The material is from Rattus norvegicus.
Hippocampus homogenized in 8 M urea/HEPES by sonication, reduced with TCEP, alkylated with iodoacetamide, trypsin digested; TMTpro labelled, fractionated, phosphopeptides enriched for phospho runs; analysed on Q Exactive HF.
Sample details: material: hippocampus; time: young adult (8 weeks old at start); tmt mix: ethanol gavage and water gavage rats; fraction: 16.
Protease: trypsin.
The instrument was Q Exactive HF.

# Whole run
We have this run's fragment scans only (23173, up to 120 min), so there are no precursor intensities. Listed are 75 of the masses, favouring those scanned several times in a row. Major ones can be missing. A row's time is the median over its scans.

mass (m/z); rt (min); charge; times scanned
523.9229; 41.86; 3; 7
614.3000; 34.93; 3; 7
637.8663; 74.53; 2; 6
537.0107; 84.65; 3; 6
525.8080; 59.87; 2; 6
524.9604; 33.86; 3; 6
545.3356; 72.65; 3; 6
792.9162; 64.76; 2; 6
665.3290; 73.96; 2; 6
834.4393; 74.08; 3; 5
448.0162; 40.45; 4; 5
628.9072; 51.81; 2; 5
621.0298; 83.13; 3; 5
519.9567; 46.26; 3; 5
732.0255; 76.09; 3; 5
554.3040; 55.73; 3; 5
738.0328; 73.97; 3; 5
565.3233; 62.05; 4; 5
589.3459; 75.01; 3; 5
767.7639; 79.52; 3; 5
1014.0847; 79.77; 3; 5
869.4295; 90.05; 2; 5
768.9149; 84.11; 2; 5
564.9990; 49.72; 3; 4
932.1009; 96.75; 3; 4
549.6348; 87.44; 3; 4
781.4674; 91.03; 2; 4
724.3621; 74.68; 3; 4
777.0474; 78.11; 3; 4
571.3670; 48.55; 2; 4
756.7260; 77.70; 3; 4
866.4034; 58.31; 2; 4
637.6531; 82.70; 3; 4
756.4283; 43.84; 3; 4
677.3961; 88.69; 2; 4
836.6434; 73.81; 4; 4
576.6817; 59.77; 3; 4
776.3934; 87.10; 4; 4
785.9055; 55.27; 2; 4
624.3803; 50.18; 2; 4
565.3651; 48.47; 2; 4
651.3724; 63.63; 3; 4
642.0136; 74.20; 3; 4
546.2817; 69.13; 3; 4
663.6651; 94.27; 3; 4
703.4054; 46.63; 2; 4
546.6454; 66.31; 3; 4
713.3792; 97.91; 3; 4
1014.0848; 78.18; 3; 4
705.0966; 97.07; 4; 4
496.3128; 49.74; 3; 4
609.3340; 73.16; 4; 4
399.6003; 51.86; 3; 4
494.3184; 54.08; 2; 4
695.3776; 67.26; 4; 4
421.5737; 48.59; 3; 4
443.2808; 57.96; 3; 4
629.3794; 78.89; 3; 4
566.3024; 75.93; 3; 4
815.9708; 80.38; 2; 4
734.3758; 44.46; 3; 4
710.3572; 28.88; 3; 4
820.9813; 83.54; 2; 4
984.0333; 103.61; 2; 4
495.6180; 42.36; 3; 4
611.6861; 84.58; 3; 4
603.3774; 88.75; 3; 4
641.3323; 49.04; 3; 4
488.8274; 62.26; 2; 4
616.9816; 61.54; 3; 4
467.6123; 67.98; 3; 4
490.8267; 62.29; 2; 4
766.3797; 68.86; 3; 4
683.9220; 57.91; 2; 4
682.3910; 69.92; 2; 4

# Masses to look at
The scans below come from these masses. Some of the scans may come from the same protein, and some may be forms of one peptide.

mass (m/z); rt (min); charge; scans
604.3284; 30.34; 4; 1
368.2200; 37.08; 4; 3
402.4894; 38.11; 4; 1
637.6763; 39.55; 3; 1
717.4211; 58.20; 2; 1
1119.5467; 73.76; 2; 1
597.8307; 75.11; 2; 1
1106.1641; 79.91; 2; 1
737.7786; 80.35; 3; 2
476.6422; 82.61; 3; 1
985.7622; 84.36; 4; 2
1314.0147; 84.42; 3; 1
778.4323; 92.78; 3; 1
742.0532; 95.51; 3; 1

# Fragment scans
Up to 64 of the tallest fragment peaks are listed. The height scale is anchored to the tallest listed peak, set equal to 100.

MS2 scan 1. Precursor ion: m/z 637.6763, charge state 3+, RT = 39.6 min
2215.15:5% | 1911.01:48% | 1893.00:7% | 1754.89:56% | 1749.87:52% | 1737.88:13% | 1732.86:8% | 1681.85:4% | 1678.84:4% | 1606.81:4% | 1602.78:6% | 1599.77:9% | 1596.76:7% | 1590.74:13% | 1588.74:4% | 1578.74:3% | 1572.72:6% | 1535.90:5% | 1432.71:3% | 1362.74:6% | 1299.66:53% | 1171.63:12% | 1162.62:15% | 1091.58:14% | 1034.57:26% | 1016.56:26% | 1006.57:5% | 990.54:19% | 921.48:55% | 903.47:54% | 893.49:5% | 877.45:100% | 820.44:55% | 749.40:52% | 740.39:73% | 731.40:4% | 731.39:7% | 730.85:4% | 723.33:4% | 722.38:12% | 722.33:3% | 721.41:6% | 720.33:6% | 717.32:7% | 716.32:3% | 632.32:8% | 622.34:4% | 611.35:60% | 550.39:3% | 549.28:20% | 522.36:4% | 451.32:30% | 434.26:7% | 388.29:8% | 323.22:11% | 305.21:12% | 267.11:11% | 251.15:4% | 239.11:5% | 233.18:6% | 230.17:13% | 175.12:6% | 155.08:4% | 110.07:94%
Marked peaks: 451.32 -> y1 +K[+304.2071], 611.35 -> y2 +C[+57.0215], 740.39 -> y3 +E, 877.45 -> y4 +H, 990.54 -> y5 +L, 1091.58 -> y6 +T, 1162.62 -> y7 +A, 1362.74 -> y9 +TV, 434.26 -> b1 +[+304.2071]-E, 549.28 -> b2 +D, 749.40 -> b4 +TV, 820.44 -> b5 +A, 921.48 -> b6 +T, 1034.57 -> b7 +L, 1171.63 -> b8 +H, 730.85 -> b10(2+) +EC[+57.0215], 722.38 -> y3-18, 632.32 -> b3-18, 731.39 -> b4-18, 903.47 -> b6-18, 1016.56 -> b7-18, 622.34 -> a3, 721.41 -> a4, 893.49 -> a6, 1006.57 -> a7, 1911.01 -> parent, 239.11 -> int HE-28, 251.15 -> int LH, 267.11 -> int HE, 110.07 -> imm(H), 305.21 -> cleaved tag
Assignment: [+304.2071]-EDTVATLHEC[+57.0215]K[+304.2071]
Est. probability: 0.99
Also possible: nothing close
Protein: 2',3'-cyclic-nucleotide 3'-phosphodiesterase (Cnp, P13233)

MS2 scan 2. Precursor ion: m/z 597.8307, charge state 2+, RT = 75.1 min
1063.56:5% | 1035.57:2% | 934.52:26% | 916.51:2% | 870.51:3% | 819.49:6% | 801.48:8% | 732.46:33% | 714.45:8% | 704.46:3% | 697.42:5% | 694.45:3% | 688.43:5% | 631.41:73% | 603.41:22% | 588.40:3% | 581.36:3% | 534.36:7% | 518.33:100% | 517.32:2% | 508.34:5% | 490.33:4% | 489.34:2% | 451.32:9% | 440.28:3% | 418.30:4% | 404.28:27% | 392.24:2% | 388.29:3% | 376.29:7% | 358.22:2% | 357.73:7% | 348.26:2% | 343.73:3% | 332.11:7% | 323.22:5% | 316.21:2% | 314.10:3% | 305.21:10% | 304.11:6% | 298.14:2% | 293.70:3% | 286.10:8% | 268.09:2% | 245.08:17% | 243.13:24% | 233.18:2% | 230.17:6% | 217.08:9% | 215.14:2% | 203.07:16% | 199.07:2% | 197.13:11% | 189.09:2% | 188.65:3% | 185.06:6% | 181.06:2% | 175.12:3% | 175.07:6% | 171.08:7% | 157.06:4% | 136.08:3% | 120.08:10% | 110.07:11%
Marked peaks: 404.28 -> b1 +[+304.2071]-V, 518.33 -> b2 +N, 631.41 -> b3 +I, 732.46 -> b4 +T, 819.49 -> b5 +S, 934.52 -> b6 +D, 1063.56 -> b7 +E, 243.13 -> y2-18, 714.45 -> b4-18, 801.48 -> b5-18, 916.51 -> b6-18, 376.29 -> a1, 490.33 -> a2, 603.41 -> a3, 704.46 -> a4, 1035.57 -> a7, 171.08 -> int TS-18, 175.07 -> int SD-28, 185.06 -> int SD-18, 189.09 -> int TS, 197.13 -> int IT-18, 203.07 -> int SD, 215.14 -> int IT, 217.08 -> int DE-28, 245.08 -> int DE, 286.10 -> int TSD-18, 304.11 -> int TSD, 314.10 -> int SDE-18, 332.11 -> int SDE, 305.21 -> cleaved tag
Assignment: [+304.2071]-VNITSDEL
Est. probability: 0.99
Also possible: nothing close
Protein: Multiple inositol polyphosphate phosphatase 1 (Minpp1, O35217)

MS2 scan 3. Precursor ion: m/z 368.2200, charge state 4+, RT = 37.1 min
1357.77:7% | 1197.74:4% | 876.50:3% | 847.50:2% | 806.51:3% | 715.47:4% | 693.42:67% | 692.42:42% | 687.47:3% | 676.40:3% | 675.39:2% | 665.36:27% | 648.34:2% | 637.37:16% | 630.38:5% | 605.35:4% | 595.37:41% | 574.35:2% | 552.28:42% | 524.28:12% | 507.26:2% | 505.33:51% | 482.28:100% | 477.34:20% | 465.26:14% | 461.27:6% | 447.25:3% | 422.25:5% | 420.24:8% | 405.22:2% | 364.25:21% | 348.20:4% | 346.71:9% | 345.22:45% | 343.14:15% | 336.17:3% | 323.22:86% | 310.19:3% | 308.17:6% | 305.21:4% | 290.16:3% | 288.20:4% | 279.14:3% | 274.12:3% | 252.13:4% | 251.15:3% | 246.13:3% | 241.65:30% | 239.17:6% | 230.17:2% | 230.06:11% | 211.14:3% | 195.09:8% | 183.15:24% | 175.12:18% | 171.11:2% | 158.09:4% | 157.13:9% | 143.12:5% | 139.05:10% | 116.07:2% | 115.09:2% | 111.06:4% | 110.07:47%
Marked peaks: 175.12 -> y1 +R, 288.20 -> y2 +I, 345.22 -> y3 +G, 482.28 -> y4 +H, 241.65 -> y4(2+), 595.37 -> y5 +I, 692.42 -> y6 +P, 346.71 -> y6(2+), 665.36 -> b3 +[+304.2071]-LC[+57.0215]S, 158.09 -> y1-17, 465.26 -> y4-17, 675.39 -> y6-17, 637.37 -> a3, 143.12 -> int GI-28, 171.11 -> int GI, 183.15 -> int IP-28, 195.09 -> int HG, 211.14 -> int IP, 251.15 -> int IH, 308.17 -> int IHG, 348.20 -> int PIH, 405.22 -> int PIHG, 110.07 -> imm(H), 305.21 -> cleaved tag
Assignment: [+304.2071]-LC[+57.0215]SIPIHGIR
Est. probability: 0.98
Also possible: nothing close
Protein: Inositol monophosphatase 1 (Impa1, P97697)

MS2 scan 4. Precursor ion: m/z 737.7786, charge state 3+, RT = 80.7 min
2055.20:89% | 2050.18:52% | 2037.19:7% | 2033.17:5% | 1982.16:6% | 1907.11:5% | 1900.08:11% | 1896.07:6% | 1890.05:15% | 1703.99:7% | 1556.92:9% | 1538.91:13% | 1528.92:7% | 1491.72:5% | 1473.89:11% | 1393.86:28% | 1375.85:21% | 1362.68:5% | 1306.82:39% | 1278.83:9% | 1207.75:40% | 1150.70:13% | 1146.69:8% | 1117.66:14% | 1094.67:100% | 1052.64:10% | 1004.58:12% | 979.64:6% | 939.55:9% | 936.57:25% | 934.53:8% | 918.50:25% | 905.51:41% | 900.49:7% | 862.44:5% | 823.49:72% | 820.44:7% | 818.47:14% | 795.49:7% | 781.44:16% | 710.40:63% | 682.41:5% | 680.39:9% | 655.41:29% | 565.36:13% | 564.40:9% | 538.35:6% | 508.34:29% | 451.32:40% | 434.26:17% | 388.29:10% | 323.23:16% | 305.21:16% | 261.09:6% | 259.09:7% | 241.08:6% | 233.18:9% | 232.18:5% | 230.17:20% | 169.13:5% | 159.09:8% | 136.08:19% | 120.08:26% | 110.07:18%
Marked peaks: 451.32 -> y1 +K[+304.2071], 508.34 -> y2 +G, 655.41 -> y3 +F, 818.47 -> y4 +Y, 905.51 -> y5 +S, 1004.58 -> y6 +V, 1117.66 -> y7 +L, 434.26 -> b1 +[+304.2071]-E, 979.64 -> b3 +K[+304.2071]L, 1094.67 -> b4 +D, 1207.75 -> b5 +L, 1306.82 -> b6 +V, 1393.86 -> b7 +S, 1556.92 -> b8 +Y, 1703.99 -> b9 +F, 1375.85 -> b7-18, 1538.91 -> b8-18, 1278.83 -> a6, 1528.92 -> a8, 120.08 -> imm(F), 136.08 -> imm(Y), 305.21 -> cleaved tag
Assignment: [+304.2071]-EK[+304.2071]LDLVSYFGK[+304.2071]
Est. probability: 0.99
Also possible: nothing close
Protein: 2',3'-cyclic-nucleotide 3'-phosphodiesterase (Cnp, P13233)

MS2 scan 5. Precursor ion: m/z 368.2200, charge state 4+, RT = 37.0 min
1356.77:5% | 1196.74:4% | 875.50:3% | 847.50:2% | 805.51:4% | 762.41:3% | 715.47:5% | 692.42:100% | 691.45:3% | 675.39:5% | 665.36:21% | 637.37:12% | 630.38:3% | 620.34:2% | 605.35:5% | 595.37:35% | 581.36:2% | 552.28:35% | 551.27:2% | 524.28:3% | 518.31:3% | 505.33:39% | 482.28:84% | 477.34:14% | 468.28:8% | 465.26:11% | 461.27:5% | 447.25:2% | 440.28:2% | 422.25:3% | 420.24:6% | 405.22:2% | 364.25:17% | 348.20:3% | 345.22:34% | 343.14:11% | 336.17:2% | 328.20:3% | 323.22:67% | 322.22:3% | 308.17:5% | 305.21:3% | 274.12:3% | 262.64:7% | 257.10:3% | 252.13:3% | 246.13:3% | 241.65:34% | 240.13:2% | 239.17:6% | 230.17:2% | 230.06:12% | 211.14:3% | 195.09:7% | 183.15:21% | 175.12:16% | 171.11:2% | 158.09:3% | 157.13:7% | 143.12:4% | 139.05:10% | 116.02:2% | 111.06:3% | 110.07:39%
Same precursor as scan 3 and at about the same time. Shared peaks include that scan's b3, y1, y3, y4, y4(2+), y5 and y6.
Marked peaks: 175.12 -> y1 +R, 345.22 -> y3 +GI, 482.28 -> y4 +H, 241.65 -> y4(2+), 595.37 -> y5 +I, 692.42 -> y6 +P, 805.51 -> y7 +I, 665.36 -> b3 +[+304.2071]-LC[+57.0215]S, 875.50 -> b5 +IP, 158.09 -> y1-17, 328.20 -> y3-17, 465.26 -> y4-17, 675.39 -> y6-17, 637.37 -> a3, 847.50 -> a5, 143.12 -> int GI-28, 171.11 -> int GI, 183.15 -> int IP-28, 195.09 -> int HG, 211.14 -> int IP, 308.17 -> int IHG, 348.20 -> int PIH, 405.22 -> int PIHG, 518.31 -> int PIHGI, 110.07 -> imm(H), 305.21 -> cleaved tag
Assignment: [+304.2071]-LC[+57.0215]SIPIHGIR
Est. probability: 0.98
Also possible: nothing close
Protein: Inositol monophosphatase 1 (Impa1, P97697)

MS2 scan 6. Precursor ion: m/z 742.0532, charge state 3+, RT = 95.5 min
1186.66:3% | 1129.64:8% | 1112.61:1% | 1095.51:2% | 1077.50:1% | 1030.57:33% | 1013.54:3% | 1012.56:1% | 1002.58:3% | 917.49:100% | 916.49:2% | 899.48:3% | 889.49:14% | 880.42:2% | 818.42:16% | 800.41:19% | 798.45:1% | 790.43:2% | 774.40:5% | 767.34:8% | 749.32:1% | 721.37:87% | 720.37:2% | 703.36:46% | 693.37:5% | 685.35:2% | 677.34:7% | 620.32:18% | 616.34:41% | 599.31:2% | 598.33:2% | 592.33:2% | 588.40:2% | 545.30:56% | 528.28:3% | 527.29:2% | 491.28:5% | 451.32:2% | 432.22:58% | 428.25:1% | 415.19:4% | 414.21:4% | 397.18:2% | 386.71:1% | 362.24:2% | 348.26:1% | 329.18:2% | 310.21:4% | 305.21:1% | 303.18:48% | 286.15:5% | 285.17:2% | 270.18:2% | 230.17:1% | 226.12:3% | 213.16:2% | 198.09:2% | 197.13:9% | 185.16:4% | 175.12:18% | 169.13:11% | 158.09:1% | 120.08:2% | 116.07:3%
Marked peaks: 175.12 -> y1 +R, 303.18 -> y2 +Q, 432.22 -> y3 +E, 545.30 -> y4 +L, 616.34 -> y5 +A, 767.34 -> y6 +C[+47.9847], 880.42 -> y7 +L, 1095.51 -> y10 +GSA, 362.24 -> b1 +[+304.2071]-G, 491.28 -> b2 +E, 620.32 -> b3 +E, 721.37 -> b4 +T, 818.42 -> b5 +P, 917.49 -> b6 +V, 1030.57 -> b7 +I, 1129.64 -> b8 +V, 1186.66 -> b9 +G, 158.09 -> y1-17, 285.17 -> y2-18, 286.15 -> y2-17, 414.21 -> y3-18, 415.19 -> y3-17, 527.29 -> y4-18, 528.28 -> y4-17, 598.33 -> y5-18, 599.31 -> y5-17, 749.32 -> y6-18, 1077.50 -> y10-18, 703.36 -> b4-18, 800.41 -> b5-18, 899.48 -> b6-18, 1012.56 -> b7-18, 592.33 -> a3, 693.37 -> a4, 790.43 -> a5, 889.49 -> a6, 1002.58 -> a7, 169.13 -> int PV-28, 185.16 -> int VI-28, 197.13 -> int PV, 213.16 -> int VI, 270.18 -> int IVG, 310.21 -> int PVI, 329.18 -> int GSAL, 305.21 -> cleaved tag
Assignment: [+304.2071]-GEETPVIVGSALC[+47.9847]ALEQR
Est. probability: 0.90
Also possible: nothing close
Protein: Elongation factor Tu, mitochondrial (Tufm, P85834)

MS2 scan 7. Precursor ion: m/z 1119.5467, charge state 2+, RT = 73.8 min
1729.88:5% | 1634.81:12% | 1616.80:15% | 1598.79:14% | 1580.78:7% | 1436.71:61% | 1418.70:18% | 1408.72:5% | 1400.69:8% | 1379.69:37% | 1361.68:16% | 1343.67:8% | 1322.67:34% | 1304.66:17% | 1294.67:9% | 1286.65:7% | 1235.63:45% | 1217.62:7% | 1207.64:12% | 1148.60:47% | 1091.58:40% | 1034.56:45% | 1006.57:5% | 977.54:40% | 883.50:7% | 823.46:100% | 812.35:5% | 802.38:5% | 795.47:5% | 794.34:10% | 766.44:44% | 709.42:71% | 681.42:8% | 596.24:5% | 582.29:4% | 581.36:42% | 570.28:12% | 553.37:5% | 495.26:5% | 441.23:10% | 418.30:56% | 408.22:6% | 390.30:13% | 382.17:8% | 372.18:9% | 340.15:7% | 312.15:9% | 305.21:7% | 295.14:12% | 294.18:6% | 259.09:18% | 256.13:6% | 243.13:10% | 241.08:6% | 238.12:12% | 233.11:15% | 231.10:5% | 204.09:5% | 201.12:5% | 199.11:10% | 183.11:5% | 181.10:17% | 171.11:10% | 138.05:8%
Marked peaks: 233.11 -> y2 +VD, 802.38 -> y7, 418.30 -> b1 +[+304.2071]-L, 581.36 -> b2 +Y, 709.42 -> b3 +Q, 766.44 -> b4 +G, 823.46 -> b5 +G, 977.54 -> b7 +PG, 1034.56 -> b8 +G, 1091.58 -> b9 +G, 1148.60 -> b10 +G, 1235.63 -> b11 +S, 1322.67 -> b12 +S, 1379.69 -> b13 +G, 1436.71 -> b14 +G, 1634.81 -> b16 +PT, 1217.62 -> b11-18, 1304.66 -> b12-18, 1361.68 -> b13-18, 1418.70 -> b14-18, 1616.80 -> b16-18, 1729.88 -> b17-18, 390.30 -> a1, 553.37 -> a2, 681.42 -> a3, 795.47 -> a5, 1006.57 -> a8, 1207.64 -> a11, 1294.67 -> a12, 1408.72 -> a14, 171.11 -> int PT-28, 181.10 -> int PT-18, 199.11 -> int PT, 231.10 -> int EE-28, 238.12 -> int GPT-18, 241.08 -> int EE-18, 243.13 -> int IE, 256.13 -> int GPT, 259.09 -> int EE, 372.18 -> int IEE, 441.23 -> int PTIE, 570.28 -> int PTIEE, 305.21 -> cleaved tag
Assignment: [+304.2071]-LYQGGPGGGGSSGGPTIEEVD
Est. probability: 0.99
Also possible: nothing close
Protein: Heat shock-related 70 kDa protein 2 (Hspa2, P14659)

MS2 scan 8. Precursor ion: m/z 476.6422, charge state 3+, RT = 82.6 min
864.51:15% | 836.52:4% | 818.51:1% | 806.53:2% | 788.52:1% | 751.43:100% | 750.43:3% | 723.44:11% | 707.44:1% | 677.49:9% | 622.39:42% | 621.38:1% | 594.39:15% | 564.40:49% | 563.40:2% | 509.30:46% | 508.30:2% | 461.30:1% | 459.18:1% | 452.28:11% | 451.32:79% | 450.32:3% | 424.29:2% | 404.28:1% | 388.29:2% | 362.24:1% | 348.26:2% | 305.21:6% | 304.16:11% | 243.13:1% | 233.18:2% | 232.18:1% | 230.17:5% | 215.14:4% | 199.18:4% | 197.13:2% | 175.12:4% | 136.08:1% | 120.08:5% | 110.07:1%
Marked peaks: 451.32 -> y1 +K[+304.2071], 564.40 -> y2 +I, 677.49 -> y3 +I, 806.53 -> y4 +E, 452.28 -> b1 +[+304.2071]-F, 509.30 -> b2 +G, 622.39 -> b3 +I, 751.43 -> b4 +E, 864.51 -> b5 +I, 788.52 -> y4-18, 424.29 -> a1, 594.39 -> a3, 723.44 -> a4, 836.52 -> a5, 215.14 -> int IE-28, 243.13 -> int IE, 120.08 -> imm(F), 305.21 -> cleaved tag
Assignment: [+304.2071]-FGIEIIK[+304.2071]
Est. probability: 0.99
Also possible: nothing close
Protein: Splicing factor, arginine/serine-rich 14 (Predicted) (Sugp2, A6KA71)

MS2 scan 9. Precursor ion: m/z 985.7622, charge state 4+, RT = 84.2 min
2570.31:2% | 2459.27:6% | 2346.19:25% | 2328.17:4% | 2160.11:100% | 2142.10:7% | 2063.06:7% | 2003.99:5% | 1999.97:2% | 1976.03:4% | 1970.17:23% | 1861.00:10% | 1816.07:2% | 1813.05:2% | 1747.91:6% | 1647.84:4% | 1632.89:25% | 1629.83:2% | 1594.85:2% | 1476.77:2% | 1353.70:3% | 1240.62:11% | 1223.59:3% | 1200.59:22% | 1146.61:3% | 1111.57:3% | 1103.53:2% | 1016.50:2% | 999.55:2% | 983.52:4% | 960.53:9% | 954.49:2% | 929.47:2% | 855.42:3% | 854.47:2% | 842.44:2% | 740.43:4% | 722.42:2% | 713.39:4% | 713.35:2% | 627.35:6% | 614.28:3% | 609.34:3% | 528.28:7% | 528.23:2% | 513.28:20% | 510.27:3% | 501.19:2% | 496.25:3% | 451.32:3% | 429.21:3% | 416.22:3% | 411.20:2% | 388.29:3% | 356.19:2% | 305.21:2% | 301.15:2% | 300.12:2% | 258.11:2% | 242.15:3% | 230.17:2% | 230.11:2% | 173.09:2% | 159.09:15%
Marked peaks: 416.22 -> y4, 513.28 -> y5 +P, 713.39 -> y7 +SL, 842.44 -> y8 +E, 929.47 -> y9 +S, 1016.50 -> y10 +S, 1103.53 -> y11 +S, 1200.59 -> y12 +P, 1632.89 -> y13 +K[+304.2071], 1747.91 -> y14 +D, 1861.00 -> y15 +L, 1976.03 -> y16 +D, 2063.06 -> y17 +S, 2160.11 -> y18 +P, 2346.19 -> y19 +W, 2459.27 -> y20 +L, 173.09 -> b2 +TA, 230.11 -> b3 +G, 301.15 -> b4 +A, 429.21 -> b5 +Q, 528.28 -> b6 +V, 627.35 -> b7 +V, 740.43 -> b8 +L, 854.47 -> b9 +N, 983.52 -> b10 +E, 1111.57 -> b11 +Q, 1240.62 -> b12 +E, 1353.70 -> b13 +L, 1594.85 -> b15 +QL, 496.25 -> y5-17, 2142.10 -> y18-18, 2328.17 -> y19-18, 2570.31 -> y21-17, 411.20 -> b5-18, 510.27 -> b6-18, 609.34 -> b7-18, 722.42 -> b8-18, 1223.59 -> b12-17, 242.15 -> int LQ, 258.11 -> int EQ, 300.12 -> int PSD, 356.19 -> int GAQV, 501.19 -> int NEQE, 528.23 -> int PSDLD, 960.53 -> int PSDLDK[+304.2071], 159.09 -> imm(W), 305.21 -> cleaved tag
Assignment: TAGAQVVLNEQELQLWPSDLDK[+304.2071]PSSSESLPPGSR
Est. probability: 0.99
Also possible: nothing close
Protein: 2',3'-cyclic-nucleotide 3'-phosphodiesterase (Cnp, P13233)

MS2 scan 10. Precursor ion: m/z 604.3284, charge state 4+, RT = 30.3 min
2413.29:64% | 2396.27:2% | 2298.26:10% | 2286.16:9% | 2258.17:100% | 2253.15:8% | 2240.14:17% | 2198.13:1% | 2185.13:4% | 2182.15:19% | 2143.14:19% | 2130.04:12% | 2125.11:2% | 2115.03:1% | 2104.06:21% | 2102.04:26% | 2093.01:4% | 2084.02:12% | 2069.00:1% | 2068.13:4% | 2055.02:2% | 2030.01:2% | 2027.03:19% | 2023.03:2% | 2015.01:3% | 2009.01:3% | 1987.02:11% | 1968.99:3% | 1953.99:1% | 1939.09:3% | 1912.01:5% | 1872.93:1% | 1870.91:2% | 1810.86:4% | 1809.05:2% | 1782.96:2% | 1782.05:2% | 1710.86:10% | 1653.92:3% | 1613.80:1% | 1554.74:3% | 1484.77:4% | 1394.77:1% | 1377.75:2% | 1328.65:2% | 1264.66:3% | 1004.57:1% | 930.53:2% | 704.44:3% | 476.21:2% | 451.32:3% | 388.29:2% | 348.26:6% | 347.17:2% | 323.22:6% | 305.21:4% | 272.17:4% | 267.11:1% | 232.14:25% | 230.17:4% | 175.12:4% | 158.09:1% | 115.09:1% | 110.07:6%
Marked peaks: 175.12 -> y1 +R, 232.14 -> y2 +G, 347.17 -> y3 +D, 476.21 -> y4 +E, 1484.77 -> y10, 1613.80 -> y11 +E, 1710.86 -> y12 +P, 704.44 -> b3 +DK[+304.2071]R, 930.53 -> b5 +PE, 1264.66 -> b8 +GYN, 1377.75 -> b9 +L, 1939.09 -> b11 +K[+304.2071]E, 2068.13 -> b12 +E, 158.09 -> y1-17, 305.21 -> cleaved tag
Assignment: DK[+304.2071]RPEGYNLK[+304.2071]EEDGR
Est. probability: 0.99
Also possible: nothing close
Protein: Serine/threonine-protein phosphatase 2A 55 kDa regulatory subunit B alpha isoform (Ppp2r2a, P36876)

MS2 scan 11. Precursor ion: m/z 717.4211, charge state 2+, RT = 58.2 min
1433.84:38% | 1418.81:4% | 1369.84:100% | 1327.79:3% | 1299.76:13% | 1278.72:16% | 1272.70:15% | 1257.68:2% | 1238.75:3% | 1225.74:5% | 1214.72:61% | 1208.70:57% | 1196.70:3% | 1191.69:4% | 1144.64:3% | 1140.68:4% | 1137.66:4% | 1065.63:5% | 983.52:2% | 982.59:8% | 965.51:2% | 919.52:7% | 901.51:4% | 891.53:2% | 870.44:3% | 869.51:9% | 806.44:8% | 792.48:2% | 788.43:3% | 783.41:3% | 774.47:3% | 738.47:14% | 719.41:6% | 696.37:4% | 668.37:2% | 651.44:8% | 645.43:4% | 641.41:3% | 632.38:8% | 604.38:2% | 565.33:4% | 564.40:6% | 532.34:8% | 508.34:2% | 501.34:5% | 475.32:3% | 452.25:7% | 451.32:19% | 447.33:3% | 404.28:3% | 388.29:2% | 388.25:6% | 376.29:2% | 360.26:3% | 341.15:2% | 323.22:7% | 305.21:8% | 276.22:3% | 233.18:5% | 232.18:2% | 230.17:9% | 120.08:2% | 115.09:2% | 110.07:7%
Marked peaks: 451.32 -> y1 +K[+304.2071], 564.40 -> y2 +I, 651.44 -> y3 +S, 738.47 -> y4 +S, 869.51 -> y5 +M, 982.59 -> y6 +L, 452.25 -> b1 +[+304.2071]-M[+15.9949], 565.33 -> b2 +L, 696.37 -> b3 +M, 783.41 -> b4 +S, 870.44 -> b5 +S, 983.52 -> b6 +I, 501.34 -> b2-64, 632.38 -> b3-64, 719.41 -> b4-64, 806.44 -> b5-64, 919.52 -> b6-64, 965.51 -> b6-18, 668.37 -> a3, 1433.84 -> parent, 305.21 -> cleaved tag
Assignment: [+304.2071]-M[+15.9949]LMSSIK[+304.2071]
Est. probability: 0.99
Also possible: nothing close
Protein: Inositol monophosphatase 1 (Impa1, P97697)

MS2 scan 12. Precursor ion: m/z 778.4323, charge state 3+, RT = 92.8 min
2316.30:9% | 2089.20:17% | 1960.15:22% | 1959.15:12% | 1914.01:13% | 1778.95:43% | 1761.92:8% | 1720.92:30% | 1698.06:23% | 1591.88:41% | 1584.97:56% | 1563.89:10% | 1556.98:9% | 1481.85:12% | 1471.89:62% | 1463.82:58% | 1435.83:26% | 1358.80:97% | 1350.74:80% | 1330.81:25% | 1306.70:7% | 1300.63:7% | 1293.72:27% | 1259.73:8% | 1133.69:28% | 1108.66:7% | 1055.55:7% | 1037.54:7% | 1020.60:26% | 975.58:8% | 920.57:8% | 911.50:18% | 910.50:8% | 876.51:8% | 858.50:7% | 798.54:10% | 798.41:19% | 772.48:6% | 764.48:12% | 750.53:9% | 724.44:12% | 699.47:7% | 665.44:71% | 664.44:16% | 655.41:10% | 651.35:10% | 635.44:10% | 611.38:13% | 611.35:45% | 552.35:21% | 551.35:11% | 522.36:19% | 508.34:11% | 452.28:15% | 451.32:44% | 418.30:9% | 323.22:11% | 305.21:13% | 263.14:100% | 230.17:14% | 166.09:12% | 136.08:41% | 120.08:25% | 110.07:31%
Marked peaks: 451.32 -> y1 +K[+304.2071], 522.36 -> y2 +A, 635.44 -> y3 +I, 764.48 -> y4 +E, 920.57 -> y6 +GV, 651.35 -> b3 +[+304.2071]-SC[+57.0215]V, 798.41 -> b4 +F, 911.50 -> b5 +L, 1055.55 -> b7 +SG, 1300.63 -> b10 +MGG, 1037.54 -> b7-18, 120.08 -> imm(F), 305.21 -> cleaved tag
Assignment: [+304.2071]-SC[+57.0215]VFLSGMGGLGVEIAK[+304.2071]
Est. probability: 0.90
Also possible: nothing close
Protein: Ubiquitin-like modifier activating enzyme 6 (Uba6, A0ABK0LTY5)

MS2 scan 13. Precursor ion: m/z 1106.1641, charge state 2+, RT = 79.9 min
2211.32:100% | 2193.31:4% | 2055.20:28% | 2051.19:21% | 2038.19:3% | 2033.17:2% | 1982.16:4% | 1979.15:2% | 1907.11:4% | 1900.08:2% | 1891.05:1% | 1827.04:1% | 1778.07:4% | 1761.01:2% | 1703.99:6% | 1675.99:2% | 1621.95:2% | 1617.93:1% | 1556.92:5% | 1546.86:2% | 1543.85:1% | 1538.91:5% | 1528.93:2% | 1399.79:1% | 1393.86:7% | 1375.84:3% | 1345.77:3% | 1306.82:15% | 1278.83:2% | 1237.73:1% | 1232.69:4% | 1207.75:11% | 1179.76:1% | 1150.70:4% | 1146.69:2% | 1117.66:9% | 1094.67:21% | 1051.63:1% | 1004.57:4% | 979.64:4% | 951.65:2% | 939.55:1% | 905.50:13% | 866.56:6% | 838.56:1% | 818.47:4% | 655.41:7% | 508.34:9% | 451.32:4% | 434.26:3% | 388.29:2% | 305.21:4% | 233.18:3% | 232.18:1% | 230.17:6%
The same neutral mass as scan 4, at another charge. The peaks in common include that scan's b9, y1, y2, y3, y4, y5, y6 and y7.
Marked peaks: 451.32 -> y1 +K[+304.2071], 508.34 -> y2 +G, 655.41 -> y3 +F, 818.47 -> y4 +Y, 905.50 -> y5 +S, 1004.57 -> y6 +V, 1117.66 -> y7 +L, 1232.69 -> y8 +D, 1345.77 -> y9 +L, 1778.07 -> y10 +K[+304.2071], 434.26 -> b1 +[+304.2071]-E, 866.56 -> b2 +K[+304.2071], 979.64 -> b3 +L, 1094.67 -> b4 +D, 1207.75 -> b5 +L, 1306.82 -> b6 +V, 1393.86 -> b7 +S, 1556.92 -> b8 +Y, 1703.99 -> b9 +F, 1761.01 -> b10 +G, 1375.84 -> b7-18, 1538.91 -> b8-18, 838.56 -> a2, 951.65 -> a3, 1179.76 -> a5, 1278.83 -> a6, 1528.93 -> a8, 1675.99 -> a9, 2211.32 -> parent, 305.21 -> cleaved tag
Assignment: [+304.2071]-EK[+304.2071]LDLVSYFGK[+304.2071]
Est. probability: 0.99
Also possible: nothing close
Protein: 2',3'-cyclic-nucleotide 3'-phosphodiesterase (Cnp, P13233)

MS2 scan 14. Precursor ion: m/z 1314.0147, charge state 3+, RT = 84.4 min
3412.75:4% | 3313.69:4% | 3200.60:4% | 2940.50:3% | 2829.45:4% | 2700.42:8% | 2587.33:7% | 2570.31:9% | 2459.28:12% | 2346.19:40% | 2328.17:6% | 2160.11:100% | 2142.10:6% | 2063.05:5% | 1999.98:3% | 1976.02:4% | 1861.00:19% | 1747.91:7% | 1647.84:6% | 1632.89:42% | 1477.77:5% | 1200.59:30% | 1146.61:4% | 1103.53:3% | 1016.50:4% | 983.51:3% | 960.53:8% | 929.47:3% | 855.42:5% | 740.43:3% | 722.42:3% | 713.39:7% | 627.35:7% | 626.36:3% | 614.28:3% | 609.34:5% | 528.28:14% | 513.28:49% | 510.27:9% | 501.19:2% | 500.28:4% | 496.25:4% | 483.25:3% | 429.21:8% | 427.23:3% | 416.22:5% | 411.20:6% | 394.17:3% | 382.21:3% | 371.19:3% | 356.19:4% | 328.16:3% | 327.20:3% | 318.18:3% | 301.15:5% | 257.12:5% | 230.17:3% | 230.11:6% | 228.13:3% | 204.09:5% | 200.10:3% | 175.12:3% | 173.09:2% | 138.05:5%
The same neutral mass as scan 9, in a different charge state and at about the same time. The peaks in common include that scan's y13, y14, y15, y16, y17, y18, y19 and y20.
Marked peaks: 175.12 -> y1 +R, 416.22 -> y4 +PGS, 513.28 -> y5 +P, 626.36 -> y6 +L, 713.39 -> y7 +S, 929.47 -> y9 +SE, 1016.50 -> y10 +S, 1103.53 -> y11 +S, 1200.59 -> y12 +P, 1632.89 -> y13 +K[+304.2071], 1747.91 -> y14 +D, 1861.00 -> y15 +L, 1976.02 -> y16 +D, 2063.05 -> y17 +S, 2160.11 -> y18 +P, 2346.19 -> y19 +W, 2459.28 -> y20 +L, 2587.33 -> y21 +Q, 2700.42 -> y22 +L, 2829.45 -> y23 +E, 3200.60 -> y26 +NEQ, 3313.69 -> y27 +L, 3412.75 -> y28 +V, 173.09 -> b2 +TA, 230.11 -> b3 +G, 301.15 -> b4 +A, 429.21 -> b5 +Q, 528.28 -> b6 +V, 627.35 -> b7 +V, 740.43 -> b8 +L, 983.51 -> b10 +NE, 200.10 -> y4-17(2+), 496.25 -> y5-17, 2142.10 -> y18-18, 2328.17 -> y19-18, 2570.31 -> y21-17, 2940.50 -> y24-17, 411.20 -> b5-18, 510.27 -> b6-18, 609.34 -> b7-18, 722.42 -> b8-18, 500.28 -> a6, 228.13 -> int QV, 257.12 -> int GAQ, 327.20 -> int QVV, 328.16 -> int AGAQ, 356.19 -> int GAQV, 371.19 -> int QEL, 501.19 -> int NEQE, 960.53 -> int PSDLDK[+304.2071]
Assignment: TAGAQVVLNEQELQLWPSDLDK[+304.2071]PSSSESLPPGSR
Est. probability: 0.99
Also possible: nothing close
Protein: 2',3'-cyclic-nucleotide 3'-phosphodiesterase (Cnp, P13233)

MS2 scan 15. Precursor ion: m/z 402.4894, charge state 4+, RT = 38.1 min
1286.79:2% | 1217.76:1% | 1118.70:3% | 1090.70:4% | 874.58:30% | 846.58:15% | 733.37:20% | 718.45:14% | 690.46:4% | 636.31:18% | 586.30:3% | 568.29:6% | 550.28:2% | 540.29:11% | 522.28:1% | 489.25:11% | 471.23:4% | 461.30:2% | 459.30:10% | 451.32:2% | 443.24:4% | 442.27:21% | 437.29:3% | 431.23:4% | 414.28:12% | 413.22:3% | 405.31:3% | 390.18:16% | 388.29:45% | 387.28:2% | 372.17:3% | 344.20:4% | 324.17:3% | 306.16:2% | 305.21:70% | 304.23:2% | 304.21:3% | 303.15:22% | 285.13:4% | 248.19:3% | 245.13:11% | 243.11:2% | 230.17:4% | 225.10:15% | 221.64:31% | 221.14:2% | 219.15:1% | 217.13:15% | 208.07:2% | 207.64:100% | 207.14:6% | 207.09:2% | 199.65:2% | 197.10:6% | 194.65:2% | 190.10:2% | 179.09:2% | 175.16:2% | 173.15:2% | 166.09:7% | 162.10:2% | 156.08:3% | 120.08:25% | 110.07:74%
Marked peaks: 166.09 -> y1 +F, 303.15 -> y2 +H, 390.18 -> y3 +S, 489.25 -> y4 +V, 245.13 -> y4(2+), 636.31 -> y5 +F, 733.37 -> y6 +P, 442.27 -> b1 +[+304.2071]-H, 221.64 -> b1(2+), 874.58 -> b2 +K[+304.2071], 1118.70 -> b4 +PF, 1217.76 -> b5 +V, 285.13 -> y2-18, 372.17 -> y3-18, 471.23 -> y4-18, 1286.79 -> b6-18, 414.28 -> a1, 846.58 -> a2, 1090.70 -> a4, 197.10 -> int SH-28, 207.09 -> int SH-18, 225.10 -> int SH, 306.16 -> int VSH-18, 324.17 -> int VSH, 344.20 -> int PFV, 431.23 -> int PFVS, 568.29 -> int PFVSH, 110.07 -> imm(H), 120.08 -> imm(F), 305.21 -> cleaved tag
Assignment: [+304.2071]-HK[+304.2071]PFVSHF
Est. probability: 0.99
Also possible: nothing close
Protein: Elongation factor Tu, mitochondrial (Tufm, P85834)

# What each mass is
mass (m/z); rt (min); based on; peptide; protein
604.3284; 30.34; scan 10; DK[+304.2071]RPEGYNLK[+304.2071]EEDGR; Ppp2r2a
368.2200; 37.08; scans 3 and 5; [+304.2071]-LC[+57.0215]SIPIHGIR; Impa1
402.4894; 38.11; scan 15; [+304.2071]-HK[+304.2071]PFVSHF; Tufm
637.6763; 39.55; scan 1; [+304.2071]-EDTVATLHEC[+57.0215]K[+304.2071]; Cnp
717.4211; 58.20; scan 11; [+304.2071]-M[+15.9949]LMSSIK[+304.2071]; Impa1
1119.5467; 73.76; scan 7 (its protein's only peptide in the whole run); [+304.2071]-LYQGGPGGGGSSGGPTIEEVD; Hspa2 (rests on one peptide)
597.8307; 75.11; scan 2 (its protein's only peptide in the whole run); [+304.2071]-VNITSDEL; Minpp1 (rests on one peptide)
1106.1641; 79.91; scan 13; [+304.2071]-EK[+304.2071]LDLVSYFGK[+304.2071]; Cnp
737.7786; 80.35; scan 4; [+304.2071]-EK[+304.2071]LDLVSYFGK[+304.2071]; Cnp
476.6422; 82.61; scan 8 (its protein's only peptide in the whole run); [+304.2071]-FGIEIIK[+304.2071]; Sugp2 (rests on one peptide)
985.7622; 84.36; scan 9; TAGAQVVLNEQELQLWPSDLDK[+304.2071]PSSSESLPPGSR; Cnp
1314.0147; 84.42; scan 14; TAGAQVVLNEQELQLWPSDLDK[+304.2071]PSSSESLPPGSR; Cnp
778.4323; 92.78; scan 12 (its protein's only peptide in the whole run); [+304.2071]-SC[+57.0215]VFLSGMGGLGVEIAK[+304.2071]; Uba6 (rests on one peptide)
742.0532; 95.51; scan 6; [+304.2071]-GEETPVIVGSALC[+47.9847]ALEQR; Tufm

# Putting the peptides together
- Scans 1, 4, 9, 13 and 14: 3 peptides of 2',3'-cyclic-nucleotide 3'-phosphodiesterase (Cnp, P13233). These scans cover residues 40-50, 233-243 and 294-327 of its 420 residues.
- Scans 3, 5 and 11: 2 peptides of Inositol monophosphatase 1 (Impa1, P97697). These scans cover residues 53-59 and 182-191 of its 277 residues.
- Scans 6 and 15: 2 peptides of Elongation factor Tu, mitochondrial (Tufm, P85834). These scans cover residues 210-227 and 367-374 of its 452 residues.